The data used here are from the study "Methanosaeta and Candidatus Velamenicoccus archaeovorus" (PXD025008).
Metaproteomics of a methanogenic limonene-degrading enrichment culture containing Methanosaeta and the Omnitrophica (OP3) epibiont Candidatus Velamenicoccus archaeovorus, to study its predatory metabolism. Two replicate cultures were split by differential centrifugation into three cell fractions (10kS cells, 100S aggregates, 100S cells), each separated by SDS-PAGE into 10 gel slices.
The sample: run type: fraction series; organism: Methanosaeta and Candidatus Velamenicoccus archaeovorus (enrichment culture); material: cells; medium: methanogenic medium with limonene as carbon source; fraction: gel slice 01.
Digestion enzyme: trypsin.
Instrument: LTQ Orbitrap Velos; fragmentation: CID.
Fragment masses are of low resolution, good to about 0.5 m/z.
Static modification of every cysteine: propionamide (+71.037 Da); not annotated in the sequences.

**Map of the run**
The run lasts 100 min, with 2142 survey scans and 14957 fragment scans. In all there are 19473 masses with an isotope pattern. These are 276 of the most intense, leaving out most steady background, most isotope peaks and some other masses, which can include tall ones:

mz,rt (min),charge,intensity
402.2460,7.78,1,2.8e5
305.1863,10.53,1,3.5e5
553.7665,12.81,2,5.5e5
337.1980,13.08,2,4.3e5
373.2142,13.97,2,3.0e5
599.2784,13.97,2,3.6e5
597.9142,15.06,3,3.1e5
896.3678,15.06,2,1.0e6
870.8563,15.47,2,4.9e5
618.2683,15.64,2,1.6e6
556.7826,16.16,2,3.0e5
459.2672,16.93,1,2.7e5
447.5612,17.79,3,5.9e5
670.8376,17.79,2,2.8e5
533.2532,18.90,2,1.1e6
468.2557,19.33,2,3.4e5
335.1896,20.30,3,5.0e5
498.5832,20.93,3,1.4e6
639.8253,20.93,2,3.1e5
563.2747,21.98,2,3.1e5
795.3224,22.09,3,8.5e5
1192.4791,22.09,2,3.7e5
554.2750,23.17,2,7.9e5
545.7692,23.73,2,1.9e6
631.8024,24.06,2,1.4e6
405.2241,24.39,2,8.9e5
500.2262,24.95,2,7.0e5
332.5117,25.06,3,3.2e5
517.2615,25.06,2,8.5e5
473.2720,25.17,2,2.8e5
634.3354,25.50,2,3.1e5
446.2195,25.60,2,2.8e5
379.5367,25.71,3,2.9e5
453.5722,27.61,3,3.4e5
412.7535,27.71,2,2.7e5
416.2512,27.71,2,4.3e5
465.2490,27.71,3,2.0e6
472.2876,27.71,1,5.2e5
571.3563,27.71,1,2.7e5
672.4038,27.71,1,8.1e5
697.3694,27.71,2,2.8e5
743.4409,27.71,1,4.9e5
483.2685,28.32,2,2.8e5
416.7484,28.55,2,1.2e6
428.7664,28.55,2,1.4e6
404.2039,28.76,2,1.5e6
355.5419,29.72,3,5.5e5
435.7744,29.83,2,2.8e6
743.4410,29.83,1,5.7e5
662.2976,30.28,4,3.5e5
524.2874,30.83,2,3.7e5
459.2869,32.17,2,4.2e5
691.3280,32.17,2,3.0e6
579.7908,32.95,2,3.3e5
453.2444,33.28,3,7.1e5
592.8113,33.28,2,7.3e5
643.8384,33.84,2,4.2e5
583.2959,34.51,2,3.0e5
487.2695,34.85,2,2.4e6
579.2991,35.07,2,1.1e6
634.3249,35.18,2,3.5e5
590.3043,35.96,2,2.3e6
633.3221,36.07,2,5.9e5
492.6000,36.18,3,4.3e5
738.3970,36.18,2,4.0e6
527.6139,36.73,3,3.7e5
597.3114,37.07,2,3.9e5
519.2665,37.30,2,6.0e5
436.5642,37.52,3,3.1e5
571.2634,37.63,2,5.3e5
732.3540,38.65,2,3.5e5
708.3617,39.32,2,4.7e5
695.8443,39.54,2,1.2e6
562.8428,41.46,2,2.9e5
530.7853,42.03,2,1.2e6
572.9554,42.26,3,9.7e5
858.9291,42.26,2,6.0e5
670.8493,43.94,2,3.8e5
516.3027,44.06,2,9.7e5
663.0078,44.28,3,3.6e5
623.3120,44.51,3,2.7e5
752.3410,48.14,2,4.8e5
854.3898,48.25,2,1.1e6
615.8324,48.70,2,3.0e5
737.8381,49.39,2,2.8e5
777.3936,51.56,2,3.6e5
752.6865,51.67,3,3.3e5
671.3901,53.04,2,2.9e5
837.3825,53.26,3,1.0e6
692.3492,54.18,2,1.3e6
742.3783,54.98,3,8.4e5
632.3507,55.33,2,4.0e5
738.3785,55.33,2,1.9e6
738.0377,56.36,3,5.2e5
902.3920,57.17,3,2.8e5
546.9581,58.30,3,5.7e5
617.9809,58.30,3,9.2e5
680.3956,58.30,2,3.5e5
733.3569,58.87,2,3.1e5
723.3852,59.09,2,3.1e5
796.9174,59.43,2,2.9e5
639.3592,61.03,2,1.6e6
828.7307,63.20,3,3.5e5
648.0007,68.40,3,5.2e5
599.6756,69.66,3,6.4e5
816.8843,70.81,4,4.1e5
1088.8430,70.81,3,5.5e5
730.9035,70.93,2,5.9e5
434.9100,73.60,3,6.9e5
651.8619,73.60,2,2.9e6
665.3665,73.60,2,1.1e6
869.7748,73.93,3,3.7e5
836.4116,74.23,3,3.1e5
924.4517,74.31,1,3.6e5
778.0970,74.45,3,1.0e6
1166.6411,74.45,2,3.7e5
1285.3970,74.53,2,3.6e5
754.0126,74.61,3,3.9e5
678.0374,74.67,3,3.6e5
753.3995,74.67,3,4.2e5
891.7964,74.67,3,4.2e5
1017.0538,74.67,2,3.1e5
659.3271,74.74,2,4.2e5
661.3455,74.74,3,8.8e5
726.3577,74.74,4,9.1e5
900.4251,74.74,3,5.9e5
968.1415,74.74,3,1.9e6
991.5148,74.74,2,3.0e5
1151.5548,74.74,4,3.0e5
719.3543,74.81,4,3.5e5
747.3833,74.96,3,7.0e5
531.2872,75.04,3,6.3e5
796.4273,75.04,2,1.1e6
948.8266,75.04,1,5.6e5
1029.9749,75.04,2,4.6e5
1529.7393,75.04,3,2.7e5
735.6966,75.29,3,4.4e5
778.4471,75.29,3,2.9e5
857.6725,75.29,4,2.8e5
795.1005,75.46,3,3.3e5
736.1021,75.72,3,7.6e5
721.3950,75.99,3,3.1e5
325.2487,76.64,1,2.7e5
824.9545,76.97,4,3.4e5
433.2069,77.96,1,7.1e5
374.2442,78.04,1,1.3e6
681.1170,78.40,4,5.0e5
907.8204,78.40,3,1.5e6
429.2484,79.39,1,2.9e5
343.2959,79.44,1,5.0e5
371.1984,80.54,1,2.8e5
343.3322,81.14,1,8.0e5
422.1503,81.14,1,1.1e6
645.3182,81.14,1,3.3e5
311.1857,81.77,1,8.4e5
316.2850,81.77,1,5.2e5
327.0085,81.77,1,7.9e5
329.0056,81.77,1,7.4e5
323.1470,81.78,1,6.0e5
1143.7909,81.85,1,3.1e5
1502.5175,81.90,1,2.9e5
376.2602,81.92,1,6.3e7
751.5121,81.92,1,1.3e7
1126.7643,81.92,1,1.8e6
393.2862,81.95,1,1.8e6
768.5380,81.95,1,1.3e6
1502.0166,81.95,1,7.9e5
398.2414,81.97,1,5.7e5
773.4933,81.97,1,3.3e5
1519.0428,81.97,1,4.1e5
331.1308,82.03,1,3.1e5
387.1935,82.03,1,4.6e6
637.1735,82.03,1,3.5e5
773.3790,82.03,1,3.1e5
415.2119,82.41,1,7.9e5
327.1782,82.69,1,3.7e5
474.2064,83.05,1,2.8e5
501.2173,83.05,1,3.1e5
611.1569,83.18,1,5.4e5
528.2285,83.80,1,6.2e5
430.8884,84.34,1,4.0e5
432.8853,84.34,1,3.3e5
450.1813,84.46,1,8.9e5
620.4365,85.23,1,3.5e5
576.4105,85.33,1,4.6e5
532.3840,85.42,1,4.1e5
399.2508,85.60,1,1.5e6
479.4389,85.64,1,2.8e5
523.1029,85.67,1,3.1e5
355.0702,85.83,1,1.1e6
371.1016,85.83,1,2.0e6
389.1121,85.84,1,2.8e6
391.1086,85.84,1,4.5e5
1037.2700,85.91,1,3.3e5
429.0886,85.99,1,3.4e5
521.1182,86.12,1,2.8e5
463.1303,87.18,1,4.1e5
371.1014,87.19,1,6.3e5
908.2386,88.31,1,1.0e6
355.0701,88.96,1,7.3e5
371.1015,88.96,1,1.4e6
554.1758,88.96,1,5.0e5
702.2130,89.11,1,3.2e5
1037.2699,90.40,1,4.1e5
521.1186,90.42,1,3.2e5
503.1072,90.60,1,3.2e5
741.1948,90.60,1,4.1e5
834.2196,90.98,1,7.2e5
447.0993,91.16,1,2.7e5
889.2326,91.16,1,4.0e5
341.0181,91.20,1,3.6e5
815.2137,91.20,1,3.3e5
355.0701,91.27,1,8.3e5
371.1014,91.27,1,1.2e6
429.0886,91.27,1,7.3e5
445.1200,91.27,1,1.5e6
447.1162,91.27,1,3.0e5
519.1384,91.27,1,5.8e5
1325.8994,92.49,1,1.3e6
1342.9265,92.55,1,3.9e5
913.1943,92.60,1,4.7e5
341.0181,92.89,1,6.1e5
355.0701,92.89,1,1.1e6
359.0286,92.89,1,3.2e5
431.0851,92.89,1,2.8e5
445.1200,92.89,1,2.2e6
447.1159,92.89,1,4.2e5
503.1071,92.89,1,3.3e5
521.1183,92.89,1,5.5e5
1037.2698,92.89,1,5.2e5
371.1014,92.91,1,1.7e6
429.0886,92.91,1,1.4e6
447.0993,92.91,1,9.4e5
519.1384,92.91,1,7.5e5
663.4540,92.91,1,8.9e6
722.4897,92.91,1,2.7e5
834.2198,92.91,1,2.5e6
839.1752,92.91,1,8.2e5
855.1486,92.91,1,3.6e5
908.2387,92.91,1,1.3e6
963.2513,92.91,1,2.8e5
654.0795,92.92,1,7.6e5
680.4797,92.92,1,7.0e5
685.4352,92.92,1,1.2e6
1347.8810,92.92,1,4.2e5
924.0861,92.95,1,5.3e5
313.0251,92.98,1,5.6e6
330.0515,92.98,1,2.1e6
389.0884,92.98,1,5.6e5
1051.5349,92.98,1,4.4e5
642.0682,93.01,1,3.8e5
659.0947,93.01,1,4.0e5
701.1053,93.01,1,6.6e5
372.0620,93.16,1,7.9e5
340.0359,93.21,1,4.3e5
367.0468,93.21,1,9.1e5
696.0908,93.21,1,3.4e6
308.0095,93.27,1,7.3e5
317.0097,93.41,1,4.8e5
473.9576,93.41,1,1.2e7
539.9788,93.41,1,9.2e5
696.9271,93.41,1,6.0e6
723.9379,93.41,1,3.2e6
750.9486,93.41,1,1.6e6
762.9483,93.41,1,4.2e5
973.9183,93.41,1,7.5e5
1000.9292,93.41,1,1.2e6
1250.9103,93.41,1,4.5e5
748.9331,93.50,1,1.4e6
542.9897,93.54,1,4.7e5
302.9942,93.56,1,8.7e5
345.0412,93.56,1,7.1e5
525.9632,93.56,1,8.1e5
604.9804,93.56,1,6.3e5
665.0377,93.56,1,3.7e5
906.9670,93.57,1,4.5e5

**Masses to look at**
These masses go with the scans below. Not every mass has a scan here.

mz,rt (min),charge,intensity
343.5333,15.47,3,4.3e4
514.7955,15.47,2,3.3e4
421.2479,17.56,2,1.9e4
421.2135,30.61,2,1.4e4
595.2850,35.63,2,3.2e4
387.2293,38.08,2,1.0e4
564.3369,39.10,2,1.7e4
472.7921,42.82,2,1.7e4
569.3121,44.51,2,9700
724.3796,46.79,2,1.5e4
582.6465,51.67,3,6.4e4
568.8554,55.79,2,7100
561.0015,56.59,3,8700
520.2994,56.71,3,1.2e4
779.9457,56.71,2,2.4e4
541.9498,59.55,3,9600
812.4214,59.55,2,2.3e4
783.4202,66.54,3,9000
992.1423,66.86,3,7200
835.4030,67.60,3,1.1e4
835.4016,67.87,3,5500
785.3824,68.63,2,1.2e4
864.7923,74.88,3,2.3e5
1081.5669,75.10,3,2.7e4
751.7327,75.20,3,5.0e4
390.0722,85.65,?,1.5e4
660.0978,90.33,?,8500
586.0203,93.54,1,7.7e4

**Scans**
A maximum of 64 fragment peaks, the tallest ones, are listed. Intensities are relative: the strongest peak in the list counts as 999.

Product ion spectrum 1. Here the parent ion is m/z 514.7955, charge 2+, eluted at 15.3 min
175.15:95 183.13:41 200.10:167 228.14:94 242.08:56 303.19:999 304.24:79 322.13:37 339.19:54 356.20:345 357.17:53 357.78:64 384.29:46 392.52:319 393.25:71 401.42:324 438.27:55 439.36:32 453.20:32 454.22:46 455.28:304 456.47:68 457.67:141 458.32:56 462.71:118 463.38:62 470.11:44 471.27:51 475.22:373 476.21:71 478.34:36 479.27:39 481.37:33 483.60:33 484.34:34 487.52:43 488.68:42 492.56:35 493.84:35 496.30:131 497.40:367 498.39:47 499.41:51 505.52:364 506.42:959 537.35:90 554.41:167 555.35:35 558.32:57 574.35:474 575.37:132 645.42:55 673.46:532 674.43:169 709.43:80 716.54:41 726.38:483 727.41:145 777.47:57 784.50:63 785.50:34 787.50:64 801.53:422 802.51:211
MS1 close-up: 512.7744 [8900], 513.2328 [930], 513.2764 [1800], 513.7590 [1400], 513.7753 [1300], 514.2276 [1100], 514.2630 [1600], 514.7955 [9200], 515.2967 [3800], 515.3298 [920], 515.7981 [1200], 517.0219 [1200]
Best match: NLQVVGDKR
Conf.: confident
Labelled peaks:
mz,ion
175.15,y1
200.10,a2
228.14,b2
303.19,y2
339.19,b3-NH3
356.20,b3
357.17,b3 isotope
401.42,y7(2+)
438.27,b4-NH3
455.28,b4
456.47,b4 isotope
457.67,y8(2+)
475.22,y4
476.21,y4 isotope
505.52,p-H2O(2+)
537.35,b5-NH3
554.41,b5
555.35,b5 isotope
574.35,y5
575.37,y5 isotope
673.46,y6
674.43,y6 isotope
709.43,b7-NH3
726.38,b7
727.41,b7 isotope
784.50,y7-NH3
785.50,y7-NH3 isotope
801.53,y7
802.51,y7 isotope

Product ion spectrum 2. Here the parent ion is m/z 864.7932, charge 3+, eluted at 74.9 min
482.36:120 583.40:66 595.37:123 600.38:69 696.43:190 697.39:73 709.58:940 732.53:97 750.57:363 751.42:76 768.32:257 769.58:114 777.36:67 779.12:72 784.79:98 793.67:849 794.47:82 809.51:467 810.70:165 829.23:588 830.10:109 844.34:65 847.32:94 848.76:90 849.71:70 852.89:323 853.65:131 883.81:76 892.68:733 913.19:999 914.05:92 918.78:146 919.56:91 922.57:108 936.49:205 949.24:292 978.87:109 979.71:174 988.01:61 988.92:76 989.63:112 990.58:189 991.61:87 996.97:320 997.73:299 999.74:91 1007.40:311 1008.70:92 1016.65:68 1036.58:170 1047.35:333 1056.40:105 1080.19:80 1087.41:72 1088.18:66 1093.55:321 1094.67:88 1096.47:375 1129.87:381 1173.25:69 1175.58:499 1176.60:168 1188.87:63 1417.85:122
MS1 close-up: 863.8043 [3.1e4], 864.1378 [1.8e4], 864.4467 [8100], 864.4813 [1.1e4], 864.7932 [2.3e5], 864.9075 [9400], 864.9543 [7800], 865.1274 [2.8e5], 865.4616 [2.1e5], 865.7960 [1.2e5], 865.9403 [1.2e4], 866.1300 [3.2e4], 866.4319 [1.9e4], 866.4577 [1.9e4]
Best match: ADNTPTPAPAAPAPNLGNIITIFSTK
Conf.: confident
Labelled peaks:
mz,ion
482.36,y4
595.37,y5
600.38,b6
696.43,y6
709.58,y13(2+)
750.57,b16(2+)
768.32,b8
779.12,b17(2+)
793.67,y15(2+)
809.51,y7
810.70,y7 isotope
829.23,y16(2+)
847.32,b9-H2O
892.68,b19(2+)
913.19,y18(2+)
922.57,y8
936.49,b10
949.24,b20(2+)
988.01,y20-H2O(2+)
990.58,b21-H2O(2+) or b11-NH3
996.97,y20(2+)
999.74,b21(2+)
1007.40,b11
1036.58,y9
1047.35,y21(2+) or b22-H2O(2+)
1056.40,b22(2+)
1093.55,y10
1094.67,y10 isotope
1096.47,y22(2+)
1129.87,b23(2+)
1173.25,b24(2+)
1175.58,b13
1176.60,b13 isotope
1417.85,y13

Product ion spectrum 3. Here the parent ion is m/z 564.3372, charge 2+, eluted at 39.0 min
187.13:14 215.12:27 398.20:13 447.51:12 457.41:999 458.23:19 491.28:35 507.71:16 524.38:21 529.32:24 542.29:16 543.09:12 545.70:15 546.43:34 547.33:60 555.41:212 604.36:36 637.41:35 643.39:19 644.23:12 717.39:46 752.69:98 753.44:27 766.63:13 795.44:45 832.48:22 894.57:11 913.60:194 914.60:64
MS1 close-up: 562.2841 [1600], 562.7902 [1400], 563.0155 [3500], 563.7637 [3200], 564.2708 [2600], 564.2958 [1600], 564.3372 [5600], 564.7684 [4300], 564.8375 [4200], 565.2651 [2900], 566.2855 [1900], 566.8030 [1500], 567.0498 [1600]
Best match: LTPVLLEQSK
Conf.: confident
Labelled peaks:
mz,ion
187.13,a2
215.12,b2
457.41,y8(2+)
491.28,y4
524.38,b5
555.41,p-H2O(2+)
604.36,y5
637.41,b6
717.39,y6
894.57,b8
913.60,y8
914.60,y8 isotope

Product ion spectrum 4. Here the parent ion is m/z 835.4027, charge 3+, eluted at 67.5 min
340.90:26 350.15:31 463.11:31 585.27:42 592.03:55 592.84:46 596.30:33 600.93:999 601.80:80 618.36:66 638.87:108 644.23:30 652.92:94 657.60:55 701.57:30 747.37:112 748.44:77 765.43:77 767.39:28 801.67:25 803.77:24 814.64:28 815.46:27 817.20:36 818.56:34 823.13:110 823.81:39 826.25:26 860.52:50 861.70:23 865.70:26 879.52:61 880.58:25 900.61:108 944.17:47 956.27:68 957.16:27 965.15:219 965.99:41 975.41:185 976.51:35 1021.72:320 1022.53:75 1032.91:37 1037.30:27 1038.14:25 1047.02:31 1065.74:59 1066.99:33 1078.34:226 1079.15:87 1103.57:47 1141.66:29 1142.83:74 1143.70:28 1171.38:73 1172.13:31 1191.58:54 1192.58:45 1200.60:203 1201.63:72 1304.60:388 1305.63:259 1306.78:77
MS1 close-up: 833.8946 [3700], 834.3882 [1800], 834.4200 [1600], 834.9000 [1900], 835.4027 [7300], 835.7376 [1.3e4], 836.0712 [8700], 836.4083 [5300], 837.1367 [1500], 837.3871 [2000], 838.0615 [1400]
Best match: YGEILEEHYGLPQDIEWGVEK
Conf.: confident
Labelled peaks:
mz,ion
350.15,b3
596.30,b10(2+)
600.93,y10(2+)
618.36,y5
652.92,b11(2+)
747.37,y6
765.43,b13(2+)
767.39,y13(2+)
823.13,b14(2+)
860.52,y7
861.70,y7 isotope
879.52,b15(2+)
900.61,y15(2+)
965.15,y16(2+)
975.41,y8
976.51,y8 isotope
1021.72,y17(2+)
1078.34,y18(2+)
1103.57,y9
1191.58,b10
1192.58,b10 isotope
1200.60,y10
1201.63,y10 isotope
1304.60,b11
1305.63,b11 isotope

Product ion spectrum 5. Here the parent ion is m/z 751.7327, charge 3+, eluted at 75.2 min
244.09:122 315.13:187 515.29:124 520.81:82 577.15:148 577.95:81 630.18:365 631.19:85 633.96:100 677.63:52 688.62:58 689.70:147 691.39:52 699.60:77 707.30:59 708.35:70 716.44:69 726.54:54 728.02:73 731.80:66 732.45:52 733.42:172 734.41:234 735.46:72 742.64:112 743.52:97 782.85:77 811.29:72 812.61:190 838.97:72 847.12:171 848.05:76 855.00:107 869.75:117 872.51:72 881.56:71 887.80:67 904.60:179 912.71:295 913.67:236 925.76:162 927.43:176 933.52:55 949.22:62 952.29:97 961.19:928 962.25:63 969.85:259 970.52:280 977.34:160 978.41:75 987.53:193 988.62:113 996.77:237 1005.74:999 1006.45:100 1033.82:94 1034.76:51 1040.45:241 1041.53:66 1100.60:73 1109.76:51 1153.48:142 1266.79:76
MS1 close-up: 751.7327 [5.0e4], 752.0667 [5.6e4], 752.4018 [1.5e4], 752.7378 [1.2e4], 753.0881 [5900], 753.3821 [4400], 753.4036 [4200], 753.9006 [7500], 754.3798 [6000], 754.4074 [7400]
Best match: TAEEQAPSIILIDEIDSIAPK
Conf.: confident
Labelled peaks:
mz,ion
244.09,y2
315.13,y3
515.29,y5
520.81,b10(2+)
577.15,b11(2+)
630.18,b6 or y6
633.96,b12(2+)
691.39,b13(2+)
812.61,y15(2+) or b15(2+)
838.97,y16-H2O(2+)
869.75,b16(2+)
872.51,y8
904.60,b17-H2O(2+)
927.43,b9
961.19,b18-H2O(2+)
969.85,b18(2+)
987.53,y9
988.62,y9 isotope
1005.74,b19(2+)
1040.45,b10
1041.53,b10 isotope
1100.60,y10
1153.48,b11

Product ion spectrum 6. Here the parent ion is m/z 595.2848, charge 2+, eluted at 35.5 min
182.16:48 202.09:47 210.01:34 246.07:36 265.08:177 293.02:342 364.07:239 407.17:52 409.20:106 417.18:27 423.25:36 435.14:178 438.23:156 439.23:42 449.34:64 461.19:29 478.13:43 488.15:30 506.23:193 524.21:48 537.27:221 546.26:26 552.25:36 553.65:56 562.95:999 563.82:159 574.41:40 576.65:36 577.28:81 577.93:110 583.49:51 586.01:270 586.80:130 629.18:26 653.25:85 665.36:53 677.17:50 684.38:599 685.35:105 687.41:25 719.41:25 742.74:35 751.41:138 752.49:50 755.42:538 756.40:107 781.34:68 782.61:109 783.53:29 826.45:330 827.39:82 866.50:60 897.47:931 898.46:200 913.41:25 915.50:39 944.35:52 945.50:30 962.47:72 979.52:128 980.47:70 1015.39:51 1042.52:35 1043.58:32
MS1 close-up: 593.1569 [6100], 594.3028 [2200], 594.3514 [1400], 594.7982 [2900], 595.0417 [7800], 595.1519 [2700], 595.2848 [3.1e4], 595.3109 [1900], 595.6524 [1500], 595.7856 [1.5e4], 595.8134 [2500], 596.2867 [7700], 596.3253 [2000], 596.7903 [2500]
Best match: YEAAAFQYAR
Conf.: confident
Labelled peaks:
mz,ion
246.07,y2
265.08,a2
293.02,b2
364.07,b3
407.17,a4
409.20,y3
417.18,b4-H2O
435.14,b4
449.34,y8(2+)
488.15,b5-H2O
506.23,b5
537.27,y4
653.25,b6
684.38,y5
685.35,y5 isotope
755.42,y6
756.40,y6 isotope
781.34,b7
826.45,y7
827.39,y7 isotope
897.47,y8
898.46,y8 isotope
944.35,b8
945.50,b8 isotope
1015.39,b9

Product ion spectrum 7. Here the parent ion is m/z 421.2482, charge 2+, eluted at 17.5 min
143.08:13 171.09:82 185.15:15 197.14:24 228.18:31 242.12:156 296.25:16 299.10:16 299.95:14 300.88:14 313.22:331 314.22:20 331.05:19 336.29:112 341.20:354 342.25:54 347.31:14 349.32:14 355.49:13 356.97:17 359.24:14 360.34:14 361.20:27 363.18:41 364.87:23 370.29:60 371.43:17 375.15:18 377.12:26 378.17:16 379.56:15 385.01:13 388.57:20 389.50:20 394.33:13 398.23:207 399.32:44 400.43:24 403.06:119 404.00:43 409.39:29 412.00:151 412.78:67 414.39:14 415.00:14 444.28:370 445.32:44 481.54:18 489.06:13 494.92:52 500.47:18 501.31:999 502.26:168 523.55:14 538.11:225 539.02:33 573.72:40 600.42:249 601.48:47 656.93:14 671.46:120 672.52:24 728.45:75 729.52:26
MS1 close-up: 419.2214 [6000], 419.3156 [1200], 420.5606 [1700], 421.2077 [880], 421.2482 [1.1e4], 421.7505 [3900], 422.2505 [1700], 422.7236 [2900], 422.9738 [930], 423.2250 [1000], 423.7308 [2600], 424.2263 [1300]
Best match: LGAVGPTAR
Conf.: confident
Labelled peaks:
mz,ion
171.09,b2
228.18,y2-H2O
242.12,b3
313.22,a4
336.29,y7(2+)
341.20,b4
364.87,y8(2+)
370.29,a5
398.23,b5
399.32,b5 isotope
412.00,p-H2O(2+)
444.28,y4
445.32,y4 isotope
501.31,y5
502.26,y5 isotope
600.42,y6
601.48,y6 isotope
671.46,y7
672.52,y7 isotope
728.45,y8
729.52,y8 isotope

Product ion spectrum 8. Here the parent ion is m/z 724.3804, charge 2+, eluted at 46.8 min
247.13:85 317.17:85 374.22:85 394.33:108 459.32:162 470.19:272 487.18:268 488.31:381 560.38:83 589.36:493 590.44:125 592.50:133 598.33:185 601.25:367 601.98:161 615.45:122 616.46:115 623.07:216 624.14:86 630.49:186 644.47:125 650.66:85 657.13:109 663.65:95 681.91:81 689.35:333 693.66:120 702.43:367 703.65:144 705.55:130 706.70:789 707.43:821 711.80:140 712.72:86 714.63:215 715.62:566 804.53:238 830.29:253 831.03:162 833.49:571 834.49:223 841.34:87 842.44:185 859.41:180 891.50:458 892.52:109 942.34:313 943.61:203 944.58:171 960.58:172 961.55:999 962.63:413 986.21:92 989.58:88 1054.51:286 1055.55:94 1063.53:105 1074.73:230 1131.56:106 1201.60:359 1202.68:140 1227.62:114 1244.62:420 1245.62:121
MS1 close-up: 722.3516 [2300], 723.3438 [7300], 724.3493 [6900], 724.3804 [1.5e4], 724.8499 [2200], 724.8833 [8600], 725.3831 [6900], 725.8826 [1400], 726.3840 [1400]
Best match: STANLQMLTGNLGK
Conf.: confident
Labelled peaks:
mz,ion
317.17,y3
374.22,b4
459.32,a5
470.19,b5-NH3
487.18,b5
488.31,y5
589.36,y6
590.44,y6 isotope
598.33,b6-NH3
615.45,b6
630.49,y12(2+)
702.43,y7
715.62,p-H2O(2+)
833.49,y8
834.49,y8 isotope
842.44,b8-NH3
859.41,b8
960.58,b9
961.55,y9
962.63,y9 isotope
989.58,a10
1074.73,y10
1131.56,b11
1227.62,b12-NH3
1244.62,b12
1245.62,b12 isotope

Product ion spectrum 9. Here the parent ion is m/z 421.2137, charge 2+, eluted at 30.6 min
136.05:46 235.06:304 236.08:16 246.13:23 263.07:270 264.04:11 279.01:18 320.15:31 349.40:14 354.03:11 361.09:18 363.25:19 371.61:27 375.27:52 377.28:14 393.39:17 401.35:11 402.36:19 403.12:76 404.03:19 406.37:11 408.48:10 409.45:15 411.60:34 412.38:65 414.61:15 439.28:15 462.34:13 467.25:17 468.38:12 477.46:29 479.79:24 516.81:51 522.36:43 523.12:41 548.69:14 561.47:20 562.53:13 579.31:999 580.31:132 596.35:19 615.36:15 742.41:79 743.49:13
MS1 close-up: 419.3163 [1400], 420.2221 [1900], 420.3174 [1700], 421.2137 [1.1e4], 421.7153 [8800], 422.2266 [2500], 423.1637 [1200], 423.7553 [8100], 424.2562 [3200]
Best match: VYGFEAR
Conf.: confident
Labelled peaks:
mz,ion
136.05,imm Y
235.06,a2
263.07,b2
320.15,b3
375.27,y3
412.38,p-H2O(2+)
522.36,y4
579.31,y5
580.31,y5 isotope
742.41,y6
743.49,y6 isotope

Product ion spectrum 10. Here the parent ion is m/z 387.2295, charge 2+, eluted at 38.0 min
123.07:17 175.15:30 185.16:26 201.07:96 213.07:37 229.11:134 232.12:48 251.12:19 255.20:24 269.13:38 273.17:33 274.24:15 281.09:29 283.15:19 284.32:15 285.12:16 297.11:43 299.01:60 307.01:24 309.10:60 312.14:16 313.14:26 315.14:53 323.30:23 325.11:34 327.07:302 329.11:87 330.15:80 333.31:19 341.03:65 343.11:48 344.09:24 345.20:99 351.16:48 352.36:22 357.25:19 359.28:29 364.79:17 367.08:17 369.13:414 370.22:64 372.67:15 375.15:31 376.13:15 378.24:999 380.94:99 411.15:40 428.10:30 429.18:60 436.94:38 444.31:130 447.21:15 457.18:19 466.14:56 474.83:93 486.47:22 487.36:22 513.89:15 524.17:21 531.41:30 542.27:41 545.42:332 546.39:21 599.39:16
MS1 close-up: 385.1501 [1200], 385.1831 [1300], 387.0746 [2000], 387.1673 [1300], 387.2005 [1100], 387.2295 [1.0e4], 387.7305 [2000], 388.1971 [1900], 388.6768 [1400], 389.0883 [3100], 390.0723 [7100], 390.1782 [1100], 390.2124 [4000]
Best match: DLTVLGR
Conf.: confident
Labelled peaks:
mz,ion
175.15,y1
201.07,a2
229.11,b2
232.12,y2
327.07,y3-H2O
345.20,y3
378.24,p-H2O(2+)
411.15,b4-H2O
429.18,b4
444.31,y4
542.27,b5
545.42,y5
546.39,y5 isotope

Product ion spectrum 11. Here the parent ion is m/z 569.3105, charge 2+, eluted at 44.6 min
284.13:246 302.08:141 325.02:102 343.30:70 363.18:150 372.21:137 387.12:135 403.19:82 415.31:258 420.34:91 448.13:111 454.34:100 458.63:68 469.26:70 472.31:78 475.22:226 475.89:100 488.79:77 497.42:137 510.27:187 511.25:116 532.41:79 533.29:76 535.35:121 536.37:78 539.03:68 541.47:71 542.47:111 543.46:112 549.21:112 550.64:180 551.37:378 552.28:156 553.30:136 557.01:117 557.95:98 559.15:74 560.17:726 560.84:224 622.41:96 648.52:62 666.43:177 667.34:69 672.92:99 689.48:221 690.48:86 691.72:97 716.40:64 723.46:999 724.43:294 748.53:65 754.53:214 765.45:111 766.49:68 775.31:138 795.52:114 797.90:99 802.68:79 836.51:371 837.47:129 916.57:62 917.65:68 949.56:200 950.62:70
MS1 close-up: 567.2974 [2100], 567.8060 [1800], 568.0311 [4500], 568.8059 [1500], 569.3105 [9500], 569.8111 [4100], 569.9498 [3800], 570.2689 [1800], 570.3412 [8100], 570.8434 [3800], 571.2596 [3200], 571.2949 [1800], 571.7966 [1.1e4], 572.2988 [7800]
Best match: STLIGVGFSEK
Conf.: confident
Labelled peaks:
mz,ion
284.13,b3-H2O
302.08,b3
363.18,y3
415.31,b4
454.34,b5-H2O
472.31,b5
510.27,y4
560.17,p-H2O(2+)
666.43,y6
667.34,y6 isotope
723.46,y7
724.43,y7 isotope
836.51,y8
837.47,y8 isotope
949.56,y9
950.62,y9 isotope

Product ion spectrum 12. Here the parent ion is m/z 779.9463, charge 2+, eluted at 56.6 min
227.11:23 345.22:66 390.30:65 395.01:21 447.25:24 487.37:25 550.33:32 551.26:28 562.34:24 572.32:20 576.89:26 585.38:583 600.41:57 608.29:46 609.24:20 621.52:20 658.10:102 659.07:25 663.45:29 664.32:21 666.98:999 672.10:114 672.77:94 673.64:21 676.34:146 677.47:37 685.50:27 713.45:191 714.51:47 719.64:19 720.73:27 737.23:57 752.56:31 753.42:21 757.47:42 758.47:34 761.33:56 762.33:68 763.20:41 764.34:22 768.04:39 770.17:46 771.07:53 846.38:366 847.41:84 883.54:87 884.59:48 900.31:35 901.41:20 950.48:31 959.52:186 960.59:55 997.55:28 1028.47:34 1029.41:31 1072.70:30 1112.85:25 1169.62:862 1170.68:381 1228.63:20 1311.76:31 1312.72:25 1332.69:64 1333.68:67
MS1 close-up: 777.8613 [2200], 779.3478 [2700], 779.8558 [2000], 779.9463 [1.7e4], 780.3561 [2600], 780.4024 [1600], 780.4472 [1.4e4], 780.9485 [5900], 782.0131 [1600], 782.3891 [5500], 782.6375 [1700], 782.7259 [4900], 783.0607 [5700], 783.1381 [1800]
Best match: LLYPIIAVNDAQTK
Conf.: confident
Labelled peaks:
mz,ion
227.11,b2
390.30,b3
447.25,y4
487.37,b4
562.34,y5
572.32,a5
585.38,y11(2+)
600.41,b5
658.10,y12-H2O(2+)
666.98,y12(2+)
676.34,y6
677.47,y6 isotope
685.50,a6
713.45,b6
714.51,b6 isotope
757.47,y7-H2O
771.07,p-H2O(2+)
846.38,y8
847.41,y8 isotope
883.54,b8
884.59,b8 isotope
959.52,y9
960.59,y9 isotope
997.55,b9
1072.70,y10
1169.62,y11
1170.68,y11 isotope
1311.76,b12
1312.72,b12 isotope
1332.69,y12
1333.68,y12 isotope

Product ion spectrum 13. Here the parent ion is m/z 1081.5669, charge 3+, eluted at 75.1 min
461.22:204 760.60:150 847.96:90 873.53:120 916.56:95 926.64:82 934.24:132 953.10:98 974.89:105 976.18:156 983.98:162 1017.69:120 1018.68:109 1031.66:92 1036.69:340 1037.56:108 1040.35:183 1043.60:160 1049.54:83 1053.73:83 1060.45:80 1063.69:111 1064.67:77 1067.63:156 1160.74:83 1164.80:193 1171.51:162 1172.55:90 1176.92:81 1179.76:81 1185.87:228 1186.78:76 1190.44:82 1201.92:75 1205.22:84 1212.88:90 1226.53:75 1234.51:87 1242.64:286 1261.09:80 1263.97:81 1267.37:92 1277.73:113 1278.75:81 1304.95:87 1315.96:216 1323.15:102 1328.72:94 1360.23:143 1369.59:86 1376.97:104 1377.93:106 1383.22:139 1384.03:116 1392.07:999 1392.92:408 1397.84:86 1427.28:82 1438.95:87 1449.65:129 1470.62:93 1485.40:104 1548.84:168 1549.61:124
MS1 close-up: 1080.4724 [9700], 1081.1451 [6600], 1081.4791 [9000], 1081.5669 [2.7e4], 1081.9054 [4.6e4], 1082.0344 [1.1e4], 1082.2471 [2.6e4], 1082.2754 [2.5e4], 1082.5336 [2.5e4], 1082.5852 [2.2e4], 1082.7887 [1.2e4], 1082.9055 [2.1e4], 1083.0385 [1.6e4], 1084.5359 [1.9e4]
Best match: KMEQDLAQVQPVATEVVVLQYIDAIDAQK
Conf.: probable
Labelled peaks:
mz,ion
461.22,y4
760.60,y7
873.53,y8
916.56,a8
934.24,b17(2+)
983.98,b18(2+)
1036.69,y9 or y19(2+)
1040.35,b19(2+)
1043.60,b9
1164.80,y10
1171.51,b10
1172.55,b10 isotope
1176.92,b21-H2O(2+)
1185.87,b21(2+)
1242.64,b22(2+)
1277.73,y11
1278.75,y11 isotope
1376.97,y12
1377.93,y12 isotope
1392.07,b25(2+)
1438.95,b13
1449.65,b26(2+)
1548.84,b28(2+) or y28-H2O(2+)

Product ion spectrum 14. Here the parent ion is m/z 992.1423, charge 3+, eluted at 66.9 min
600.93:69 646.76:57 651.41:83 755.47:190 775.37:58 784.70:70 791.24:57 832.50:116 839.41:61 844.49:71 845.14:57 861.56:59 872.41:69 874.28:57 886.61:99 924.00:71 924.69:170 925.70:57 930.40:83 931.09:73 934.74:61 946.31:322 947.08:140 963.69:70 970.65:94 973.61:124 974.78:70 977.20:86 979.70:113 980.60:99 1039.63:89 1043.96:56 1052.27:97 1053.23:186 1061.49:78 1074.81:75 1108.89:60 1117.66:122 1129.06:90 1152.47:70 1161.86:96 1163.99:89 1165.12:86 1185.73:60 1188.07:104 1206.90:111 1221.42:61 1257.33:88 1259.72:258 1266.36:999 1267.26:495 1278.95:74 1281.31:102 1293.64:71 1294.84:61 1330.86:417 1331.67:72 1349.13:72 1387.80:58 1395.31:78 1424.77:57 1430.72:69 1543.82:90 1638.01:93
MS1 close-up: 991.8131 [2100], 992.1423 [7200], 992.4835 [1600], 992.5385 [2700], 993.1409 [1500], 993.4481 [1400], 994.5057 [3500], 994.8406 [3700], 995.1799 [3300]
Best match: IAQEPISLQTPIGDEGDTHFGDFIEDK with an M+2 precursor
Conf.: possible
Could also be: IAQEPISLQ[Deamidated]TPIGDEGDTHFGDFIEDK with an M+1 precursor (unlikely)
Labelled peaks for the first candidate:
mz,ion
651.41,y5
755.47,y13(2+)
832.50,y15-H2O(2+)
930.40,y25(3+)
946.31,y17(2+)
970.65,y8
1117.66,y20(2+)
1161.86,b22(2+)
1257.33,y23-H2O(2+)
1266.36,y23(2+)
1330.86,y24(2+)

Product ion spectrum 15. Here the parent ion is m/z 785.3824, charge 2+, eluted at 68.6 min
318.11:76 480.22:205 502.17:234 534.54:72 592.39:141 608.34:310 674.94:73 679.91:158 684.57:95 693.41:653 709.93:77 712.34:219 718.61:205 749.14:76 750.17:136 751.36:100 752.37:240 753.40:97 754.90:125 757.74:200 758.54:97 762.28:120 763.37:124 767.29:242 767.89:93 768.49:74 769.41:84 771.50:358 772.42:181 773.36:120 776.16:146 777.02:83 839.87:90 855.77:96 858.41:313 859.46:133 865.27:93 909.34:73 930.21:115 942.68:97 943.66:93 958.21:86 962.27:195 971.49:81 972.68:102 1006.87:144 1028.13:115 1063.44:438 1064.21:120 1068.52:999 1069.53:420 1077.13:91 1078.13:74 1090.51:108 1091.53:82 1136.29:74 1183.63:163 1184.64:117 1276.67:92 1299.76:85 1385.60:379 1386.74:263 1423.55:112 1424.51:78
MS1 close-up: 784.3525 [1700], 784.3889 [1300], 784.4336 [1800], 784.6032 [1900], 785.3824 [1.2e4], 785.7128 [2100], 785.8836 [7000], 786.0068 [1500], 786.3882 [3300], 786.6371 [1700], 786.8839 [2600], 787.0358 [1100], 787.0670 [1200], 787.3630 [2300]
Best match: AISDDPLSYQWFK
Conf.: confident
Labelled peaks:
mz,ion
480.22,y3
502.17,b5
592.39,y9(2+)
608.34,y4
693.41,y11(2+)
712.34,b7
771.50,y5
772.42,y5 isotope
858.41,y6
859.46,y6 isotope
971.49,y7
1068.52,y8
1069.53,y8 isotope
1090.51,b10
1091.53,b10 isotope
1183.63,y9
1184.64,y9 isotope
1276.67,b11
1385.60,y11
1386.74,y11 isotope
1423.55,b12
1424.51,b12 isotope

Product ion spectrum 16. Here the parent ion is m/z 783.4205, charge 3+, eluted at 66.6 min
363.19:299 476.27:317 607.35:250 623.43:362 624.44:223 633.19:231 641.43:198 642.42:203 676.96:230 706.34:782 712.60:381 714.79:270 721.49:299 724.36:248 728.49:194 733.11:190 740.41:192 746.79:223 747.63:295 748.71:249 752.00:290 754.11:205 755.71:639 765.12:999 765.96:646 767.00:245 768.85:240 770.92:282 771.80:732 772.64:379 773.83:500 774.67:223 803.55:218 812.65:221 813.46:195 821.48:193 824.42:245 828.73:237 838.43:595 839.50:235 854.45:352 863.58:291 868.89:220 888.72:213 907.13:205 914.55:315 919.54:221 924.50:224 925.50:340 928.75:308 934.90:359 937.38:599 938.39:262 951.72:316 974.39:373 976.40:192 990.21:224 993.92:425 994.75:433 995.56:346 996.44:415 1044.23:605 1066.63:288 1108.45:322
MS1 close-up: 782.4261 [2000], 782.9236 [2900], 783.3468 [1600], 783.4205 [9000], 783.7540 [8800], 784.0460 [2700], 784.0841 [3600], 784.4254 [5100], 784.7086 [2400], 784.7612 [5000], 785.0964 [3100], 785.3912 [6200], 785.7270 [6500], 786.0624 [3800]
Best match: KIAEEALGLATGQEVNTFLTSR
Conf.: confident
Labelled peaks:
mz,ion
363.19,y3
476.27,y4
623.43,y5
642.42,b6
676.96,y12(2+)
706.34,b14(2+)
712.60,y13(2+)
724.36,y6
755.71,b15(2+) or b7
768.85,y14(2+)
821.48,y7-NH3
838.43,y7
839.50,y7 isotope
854.45,y16(2+) or b17-H2O(2+)
863.58,b17(2+)
919.54,y8-H2O
925.50,b9
937.38,y8
938.39,y8 isotope
993.92,b19(2+)
996.44,b10
1044.23,b20(2+)
1066.63,y9

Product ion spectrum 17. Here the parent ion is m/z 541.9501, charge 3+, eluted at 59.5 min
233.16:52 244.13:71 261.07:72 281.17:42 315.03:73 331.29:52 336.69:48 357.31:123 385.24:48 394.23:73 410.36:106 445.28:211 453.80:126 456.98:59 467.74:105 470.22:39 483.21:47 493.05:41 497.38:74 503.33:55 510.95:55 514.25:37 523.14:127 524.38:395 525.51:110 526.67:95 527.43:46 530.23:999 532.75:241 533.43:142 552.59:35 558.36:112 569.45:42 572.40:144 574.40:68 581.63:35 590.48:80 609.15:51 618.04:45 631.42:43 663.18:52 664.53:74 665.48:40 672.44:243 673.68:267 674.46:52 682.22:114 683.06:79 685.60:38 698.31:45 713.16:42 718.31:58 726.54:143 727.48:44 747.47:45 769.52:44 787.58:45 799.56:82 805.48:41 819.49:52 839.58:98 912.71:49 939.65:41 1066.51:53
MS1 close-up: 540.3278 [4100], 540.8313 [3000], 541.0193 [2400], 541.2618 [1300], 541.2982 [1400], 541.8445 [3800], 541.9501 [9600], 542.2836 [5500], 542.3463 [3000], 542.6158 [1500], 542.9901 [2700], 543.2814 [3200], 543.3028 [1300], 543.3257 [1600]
Best match: IFELAGSSFNINSPK
Conf.: confident
Labelled peaks:
mz,ion
233.16,a2
244.13,y2
261.07,b2
331.29,y3
410.36,y7(2+)
445.28,y4
453.80,y8(2+)
467.74,b9-H2O(2+)
497.38,y9(2+)
503.33,b4
558.36,y5
574.40,b5
590.48,b11(2+)
618.04,y12(2+)
631.42,b6
672.44,y6
682.22,y13(2+) or b13-H2O(2+)
718.31,b7
805.48,b8
819.49,y7
1066.51,b10

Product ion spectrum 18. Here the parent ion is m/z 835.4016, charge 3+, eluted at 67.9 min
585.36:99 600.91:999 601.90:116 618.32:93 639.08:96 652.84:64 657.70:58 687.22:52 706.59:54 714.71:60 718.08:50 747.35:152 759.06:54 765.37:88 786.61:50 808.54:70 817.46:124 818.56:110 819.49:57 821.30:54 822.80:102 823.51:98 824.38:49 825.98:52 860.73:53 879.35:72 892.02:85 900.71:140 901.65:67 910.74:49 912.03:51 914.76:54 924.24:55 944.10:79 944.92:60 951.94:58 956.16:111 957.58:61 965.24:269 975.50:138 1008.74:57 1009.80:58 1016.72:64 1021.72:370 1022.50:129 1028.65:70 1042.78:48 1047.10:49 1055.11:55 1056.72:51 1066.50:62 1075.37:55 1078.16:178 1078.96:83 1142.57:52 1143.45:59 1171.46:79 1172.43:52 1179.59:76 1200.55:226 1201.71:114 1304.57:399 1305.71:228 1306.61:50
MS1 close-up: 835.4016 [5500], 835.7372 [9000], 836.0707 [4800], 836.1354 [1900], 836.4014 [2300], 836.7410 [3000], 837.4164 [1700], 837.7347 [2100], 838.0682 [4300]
Same precursor as scan 4 and at about the same time. Shared peaks include scan 4's y6, y8, y10, y10(2+), y15(2+), y16(2+), y17(2+) and y18(2+).
Best match: YGEILEEHYGLPQDIEWGVEK
Conf.: confident
Labelled peaks:
mz,ion
600.91,y10(2+)
618.32,y5
652.84,b11(2+)
747.35,y6
765.37,b13(2+)
822.80,b14(2+)
900.71,y15(2+)
944.10,b16(2+)
956.16,y16-H2O(2+)
965.24,y16(2+)
975.50,y8
1021.72,y17(2+)
1078.16,y18(2+)
1142.57,y19(2+)
1179.59,b20(2+)
1200.55,y10
1201.71,y10 isotope
1304.57,b11
1305.71,b11 isotope

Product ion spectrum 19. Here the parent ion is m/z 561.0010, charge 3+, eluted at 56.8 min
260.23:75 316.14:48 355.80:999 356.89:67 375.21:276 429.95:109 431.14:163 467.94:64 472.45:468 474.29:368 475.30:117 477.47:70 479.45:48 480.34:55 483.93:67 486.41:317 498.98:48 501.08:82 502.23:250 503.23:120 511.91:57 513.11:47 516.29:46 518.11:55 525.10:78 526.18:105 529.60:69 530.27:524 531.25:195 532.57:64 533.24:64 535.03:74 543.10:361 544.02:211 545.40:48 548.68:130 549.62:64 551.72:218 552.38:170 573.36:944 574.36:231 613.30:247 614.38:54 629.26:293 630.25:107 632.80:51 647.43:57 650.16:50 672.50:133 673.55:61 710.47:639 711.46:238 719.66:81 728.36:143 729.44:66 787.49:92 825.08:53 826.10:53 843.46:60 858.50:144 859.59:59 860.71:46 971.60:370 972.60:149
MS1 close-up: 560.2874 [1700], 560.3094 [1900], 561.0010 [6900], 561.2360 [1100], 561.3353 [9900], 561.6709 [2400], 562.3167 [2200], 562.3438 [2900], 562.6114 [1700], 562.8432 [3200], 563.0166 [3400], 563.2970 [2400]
Best match: SKTLIISDIPPVLER
Conf.: confident
Labelled peaks:
mz,ion
355.80,y6(2+)
429.95,b8(2+)
486.41,b9(2+)
516.29,y4
535.03,b10(2+)
613.30,y5
614.38,y5 isotope
632.80,b12(2+)
710.47,y6
711.46,y6 isotope
858.50,b8
859.59,b8 isotope
971.60,b9
972.60,b9 isotope

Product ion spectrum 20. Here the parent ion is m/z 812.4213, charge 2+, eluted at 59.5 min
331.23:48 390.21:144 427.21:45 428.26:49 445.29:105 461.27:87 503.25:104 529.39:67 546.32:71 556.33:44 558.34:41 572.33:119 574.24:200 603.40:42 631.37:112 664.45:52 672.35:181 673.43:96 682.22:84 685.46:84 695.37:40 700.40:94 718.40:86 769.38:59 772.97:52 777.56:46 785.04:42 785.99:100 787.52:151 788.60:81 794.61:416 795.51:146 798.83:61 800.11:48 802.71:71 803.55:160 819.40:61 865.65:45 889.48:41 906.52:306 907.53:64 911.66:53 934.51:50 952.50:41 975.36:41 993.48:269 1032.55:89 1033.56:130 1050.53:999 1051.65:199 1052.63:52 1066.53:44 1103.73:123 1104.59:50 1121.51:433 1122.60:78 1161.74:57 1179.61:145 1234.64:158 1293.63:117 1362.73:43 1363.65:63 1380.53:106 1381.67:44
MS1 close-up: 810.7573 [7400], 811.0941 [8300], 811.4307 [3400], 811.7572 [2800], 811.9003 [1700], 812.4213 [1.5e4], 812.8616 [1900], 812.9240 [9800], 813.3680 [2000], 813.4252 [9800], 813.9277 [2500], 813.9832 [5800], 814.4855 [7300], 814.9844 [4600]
Same neutral mass as scan 17, at another charge and at about the same time. Shared peaks include that scan's b6, b7, b10, y3, y4, y5, y6 and y7.
Best match: IFELAGSSFNINSPK
Conf.: confident
Labelled peaks:
mz,ion
331.23,y3
390.21,b3
427.21,y4-H2O
428.26,y4-NH3
445.29,y4
503.25,b4
546.32,a5
556.33,b5-H2O
558.34,y5
574.24,b5
603.40,a6
631.37,b6
672.35,y6
673.43,y6 isotope
700.40,b7-H2O
718.40,b7
803.55,p-H2O(2+)
819.40,y7
889.48,y8-NH3
906.52,y8
907.53,y8 isotope
934.51,b9-H2O
952.50,b9
993.48,y9
1032.55,y10-H2O
1033.56,y10-NH3
1050.53,y10
1051.65,y10 isotope
1066.53,b10
1121.51,y11
1122.60,y11 isotope
1179.61,b11
1234.64,y12
1293.63,b12
1362.73,b13-H2O
1380.53,b13
1381.67,b13 isotope

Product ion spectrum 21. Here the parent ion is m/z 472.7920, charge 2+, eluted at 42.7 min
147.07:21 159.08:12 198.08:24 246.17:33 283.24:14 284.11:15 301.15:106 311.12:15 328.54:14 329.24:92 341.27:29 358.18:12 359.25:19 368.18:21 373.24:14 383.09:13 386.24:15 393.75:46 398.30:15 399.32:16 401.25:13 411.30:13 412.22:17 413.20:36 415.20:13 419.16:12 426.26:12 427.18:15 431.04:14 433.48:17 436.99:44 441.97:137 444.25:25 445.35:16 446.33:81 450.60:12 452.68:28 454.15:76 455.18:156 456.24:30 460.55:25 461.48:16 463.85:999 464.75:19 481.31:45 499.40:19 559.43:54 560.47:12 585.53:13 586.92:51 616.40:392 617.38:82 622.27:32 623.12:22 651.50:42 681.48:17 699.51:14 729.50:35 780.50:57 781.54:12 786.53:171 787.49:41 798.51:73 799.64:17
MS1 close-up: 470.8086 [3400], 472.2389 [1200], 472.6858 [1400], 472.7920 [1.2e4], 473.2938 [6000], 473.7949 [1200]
Best match: GTGLGLSLVK
Conf.: likely
Could also be: GTGLGLSIVK (unlikely)
Labelled peaks for the first candidate:
mz,ion
147.07,y1
198.08,b3-H2O
246.17,y2
301.15,a4
329.24,b4
341.27,y3-H2O
368.18,b5-H2O
393.75,y8(2+)
444.25,y9(2+)
446.33,y4
463.85,p-H2O(2+)
481.31,b6-H2O
559.43,y5
560.47,y5 isotope
616.40,y6
617.38,y6 isotope
729.50,y7
780.50,b9-H2O
781.54,b9-H2O isotope
786.53,y8
787.49,y8 isotope
798.51,b9
799.64,b9 isotope

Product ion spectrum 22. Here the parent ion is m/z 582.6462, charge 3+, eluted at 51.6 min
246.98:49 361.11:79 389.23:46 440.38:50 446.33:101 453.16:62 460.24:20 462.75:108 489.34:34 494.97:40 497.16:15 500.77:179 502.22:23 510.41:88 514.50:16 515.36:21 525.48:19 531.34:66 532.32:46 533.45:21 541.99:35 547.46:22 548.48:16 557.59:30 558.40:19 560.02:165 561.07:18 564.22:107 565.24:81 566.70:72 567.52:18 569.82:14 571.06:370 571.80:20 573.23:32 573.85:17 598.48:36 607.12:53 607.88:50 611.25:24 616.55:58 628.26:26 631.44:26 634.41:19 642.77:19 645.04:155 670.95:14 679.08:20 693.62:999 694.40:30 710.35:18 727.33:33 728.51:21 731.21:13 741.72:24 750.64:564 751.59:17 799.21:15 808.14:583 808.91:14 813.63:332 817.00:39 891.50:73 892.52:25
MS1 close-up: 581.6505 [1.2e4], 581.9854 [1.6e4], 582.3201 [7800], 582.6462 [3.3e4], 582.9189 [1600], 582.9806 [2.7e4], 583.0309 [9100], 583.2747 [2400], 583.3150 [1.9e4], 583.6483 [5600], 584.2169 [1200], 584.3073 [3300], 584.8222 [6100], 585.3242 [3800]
Best match: unidentified

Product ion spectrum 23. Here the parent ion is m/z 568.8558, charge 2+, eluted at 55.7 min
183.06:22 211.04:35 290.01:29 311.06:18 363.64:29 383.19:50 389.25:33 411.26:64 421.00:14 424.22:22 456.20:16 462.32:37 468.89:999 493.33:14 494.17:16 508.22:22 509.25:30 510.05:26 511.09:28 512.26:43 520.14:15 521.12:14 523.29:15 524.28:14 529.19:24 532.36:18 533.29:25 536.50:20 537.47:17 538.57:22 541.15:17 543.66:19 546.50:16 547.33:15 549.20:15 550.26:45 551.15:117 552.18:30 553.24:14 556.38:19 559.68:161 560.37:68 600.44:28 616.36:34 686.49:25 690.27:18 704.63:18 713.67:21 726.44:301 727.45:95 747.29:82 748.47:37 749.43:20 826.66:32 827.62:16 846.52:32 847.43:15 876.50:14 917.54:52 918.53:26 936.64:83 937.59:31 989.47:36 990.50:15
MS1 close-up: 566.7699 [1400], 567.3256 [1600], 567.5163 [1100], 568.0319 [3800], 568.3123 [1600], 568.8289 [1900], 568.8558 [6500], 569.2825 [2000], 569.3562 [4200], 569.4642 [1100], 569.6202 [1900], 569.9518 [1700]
Best match: LSPIPEVILR
Conf.: probable
Labelled peaks:
mz,ion
183.06,b2-H2O
411.26,b4
468.89,y8(2+)
508.22,b5
559.68,p-H2O(2+)
726.44,y6
727.45,y6 isotope
936.64,y8
937.59,y8 isotope

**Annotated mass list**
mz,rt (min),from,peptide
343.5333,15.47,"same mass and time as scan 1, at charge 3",NLQVVGDKR
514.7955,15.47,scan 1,NLQVVGDKR
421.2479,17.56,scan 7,LGAVGPTAR
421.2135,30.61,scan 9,VYGFEAR
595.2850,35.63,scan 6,YEAAAFQYAR
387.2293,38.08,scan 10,DLTVLGR
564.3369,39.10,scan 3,LTPVLLEQSK
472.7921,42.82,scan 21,GTGLGLSLVK (I or L uncertain)
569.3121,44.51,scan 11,STLIGVGFSEK
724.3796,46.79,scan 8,STANLQMLTGNLGK
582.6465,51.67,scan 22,unassigned
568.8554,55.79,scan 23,LSPIPEVILR
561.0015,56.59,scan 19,SKTLIISDIPPVLER
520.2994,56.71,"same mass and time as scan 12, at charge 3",LLYPIIAVNDAQTK
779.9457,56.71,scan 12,LLYPIIAVNDAQTK
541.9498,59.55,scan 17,IFELAGSSFNINSPK
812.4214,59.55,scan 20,IFELAGSSFNINSPK
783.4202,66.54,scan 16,KIAEEALGLATGQEVNTFLTSR
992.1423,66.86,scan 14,IAQEPISLQTPIGDEGDTHFGDFIEDK with an M+2 precursor (uncertain)
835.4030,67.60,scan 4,YGEILEEHYGLPQDIEWGVEK
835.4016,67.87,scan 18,YGEILEEHYGLPQDIEWGVEK
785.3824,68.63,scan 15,AISDDPLSYQWFK
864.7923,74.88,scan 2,ADNTPTPAPAAPAPNLGNIITIFSTK
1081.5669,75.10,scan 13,KMEQDLAQVQPVATEVVVLQYIDAIDAQK
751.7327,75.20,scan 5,TAEEQAPSIILIDEIDSIAPK
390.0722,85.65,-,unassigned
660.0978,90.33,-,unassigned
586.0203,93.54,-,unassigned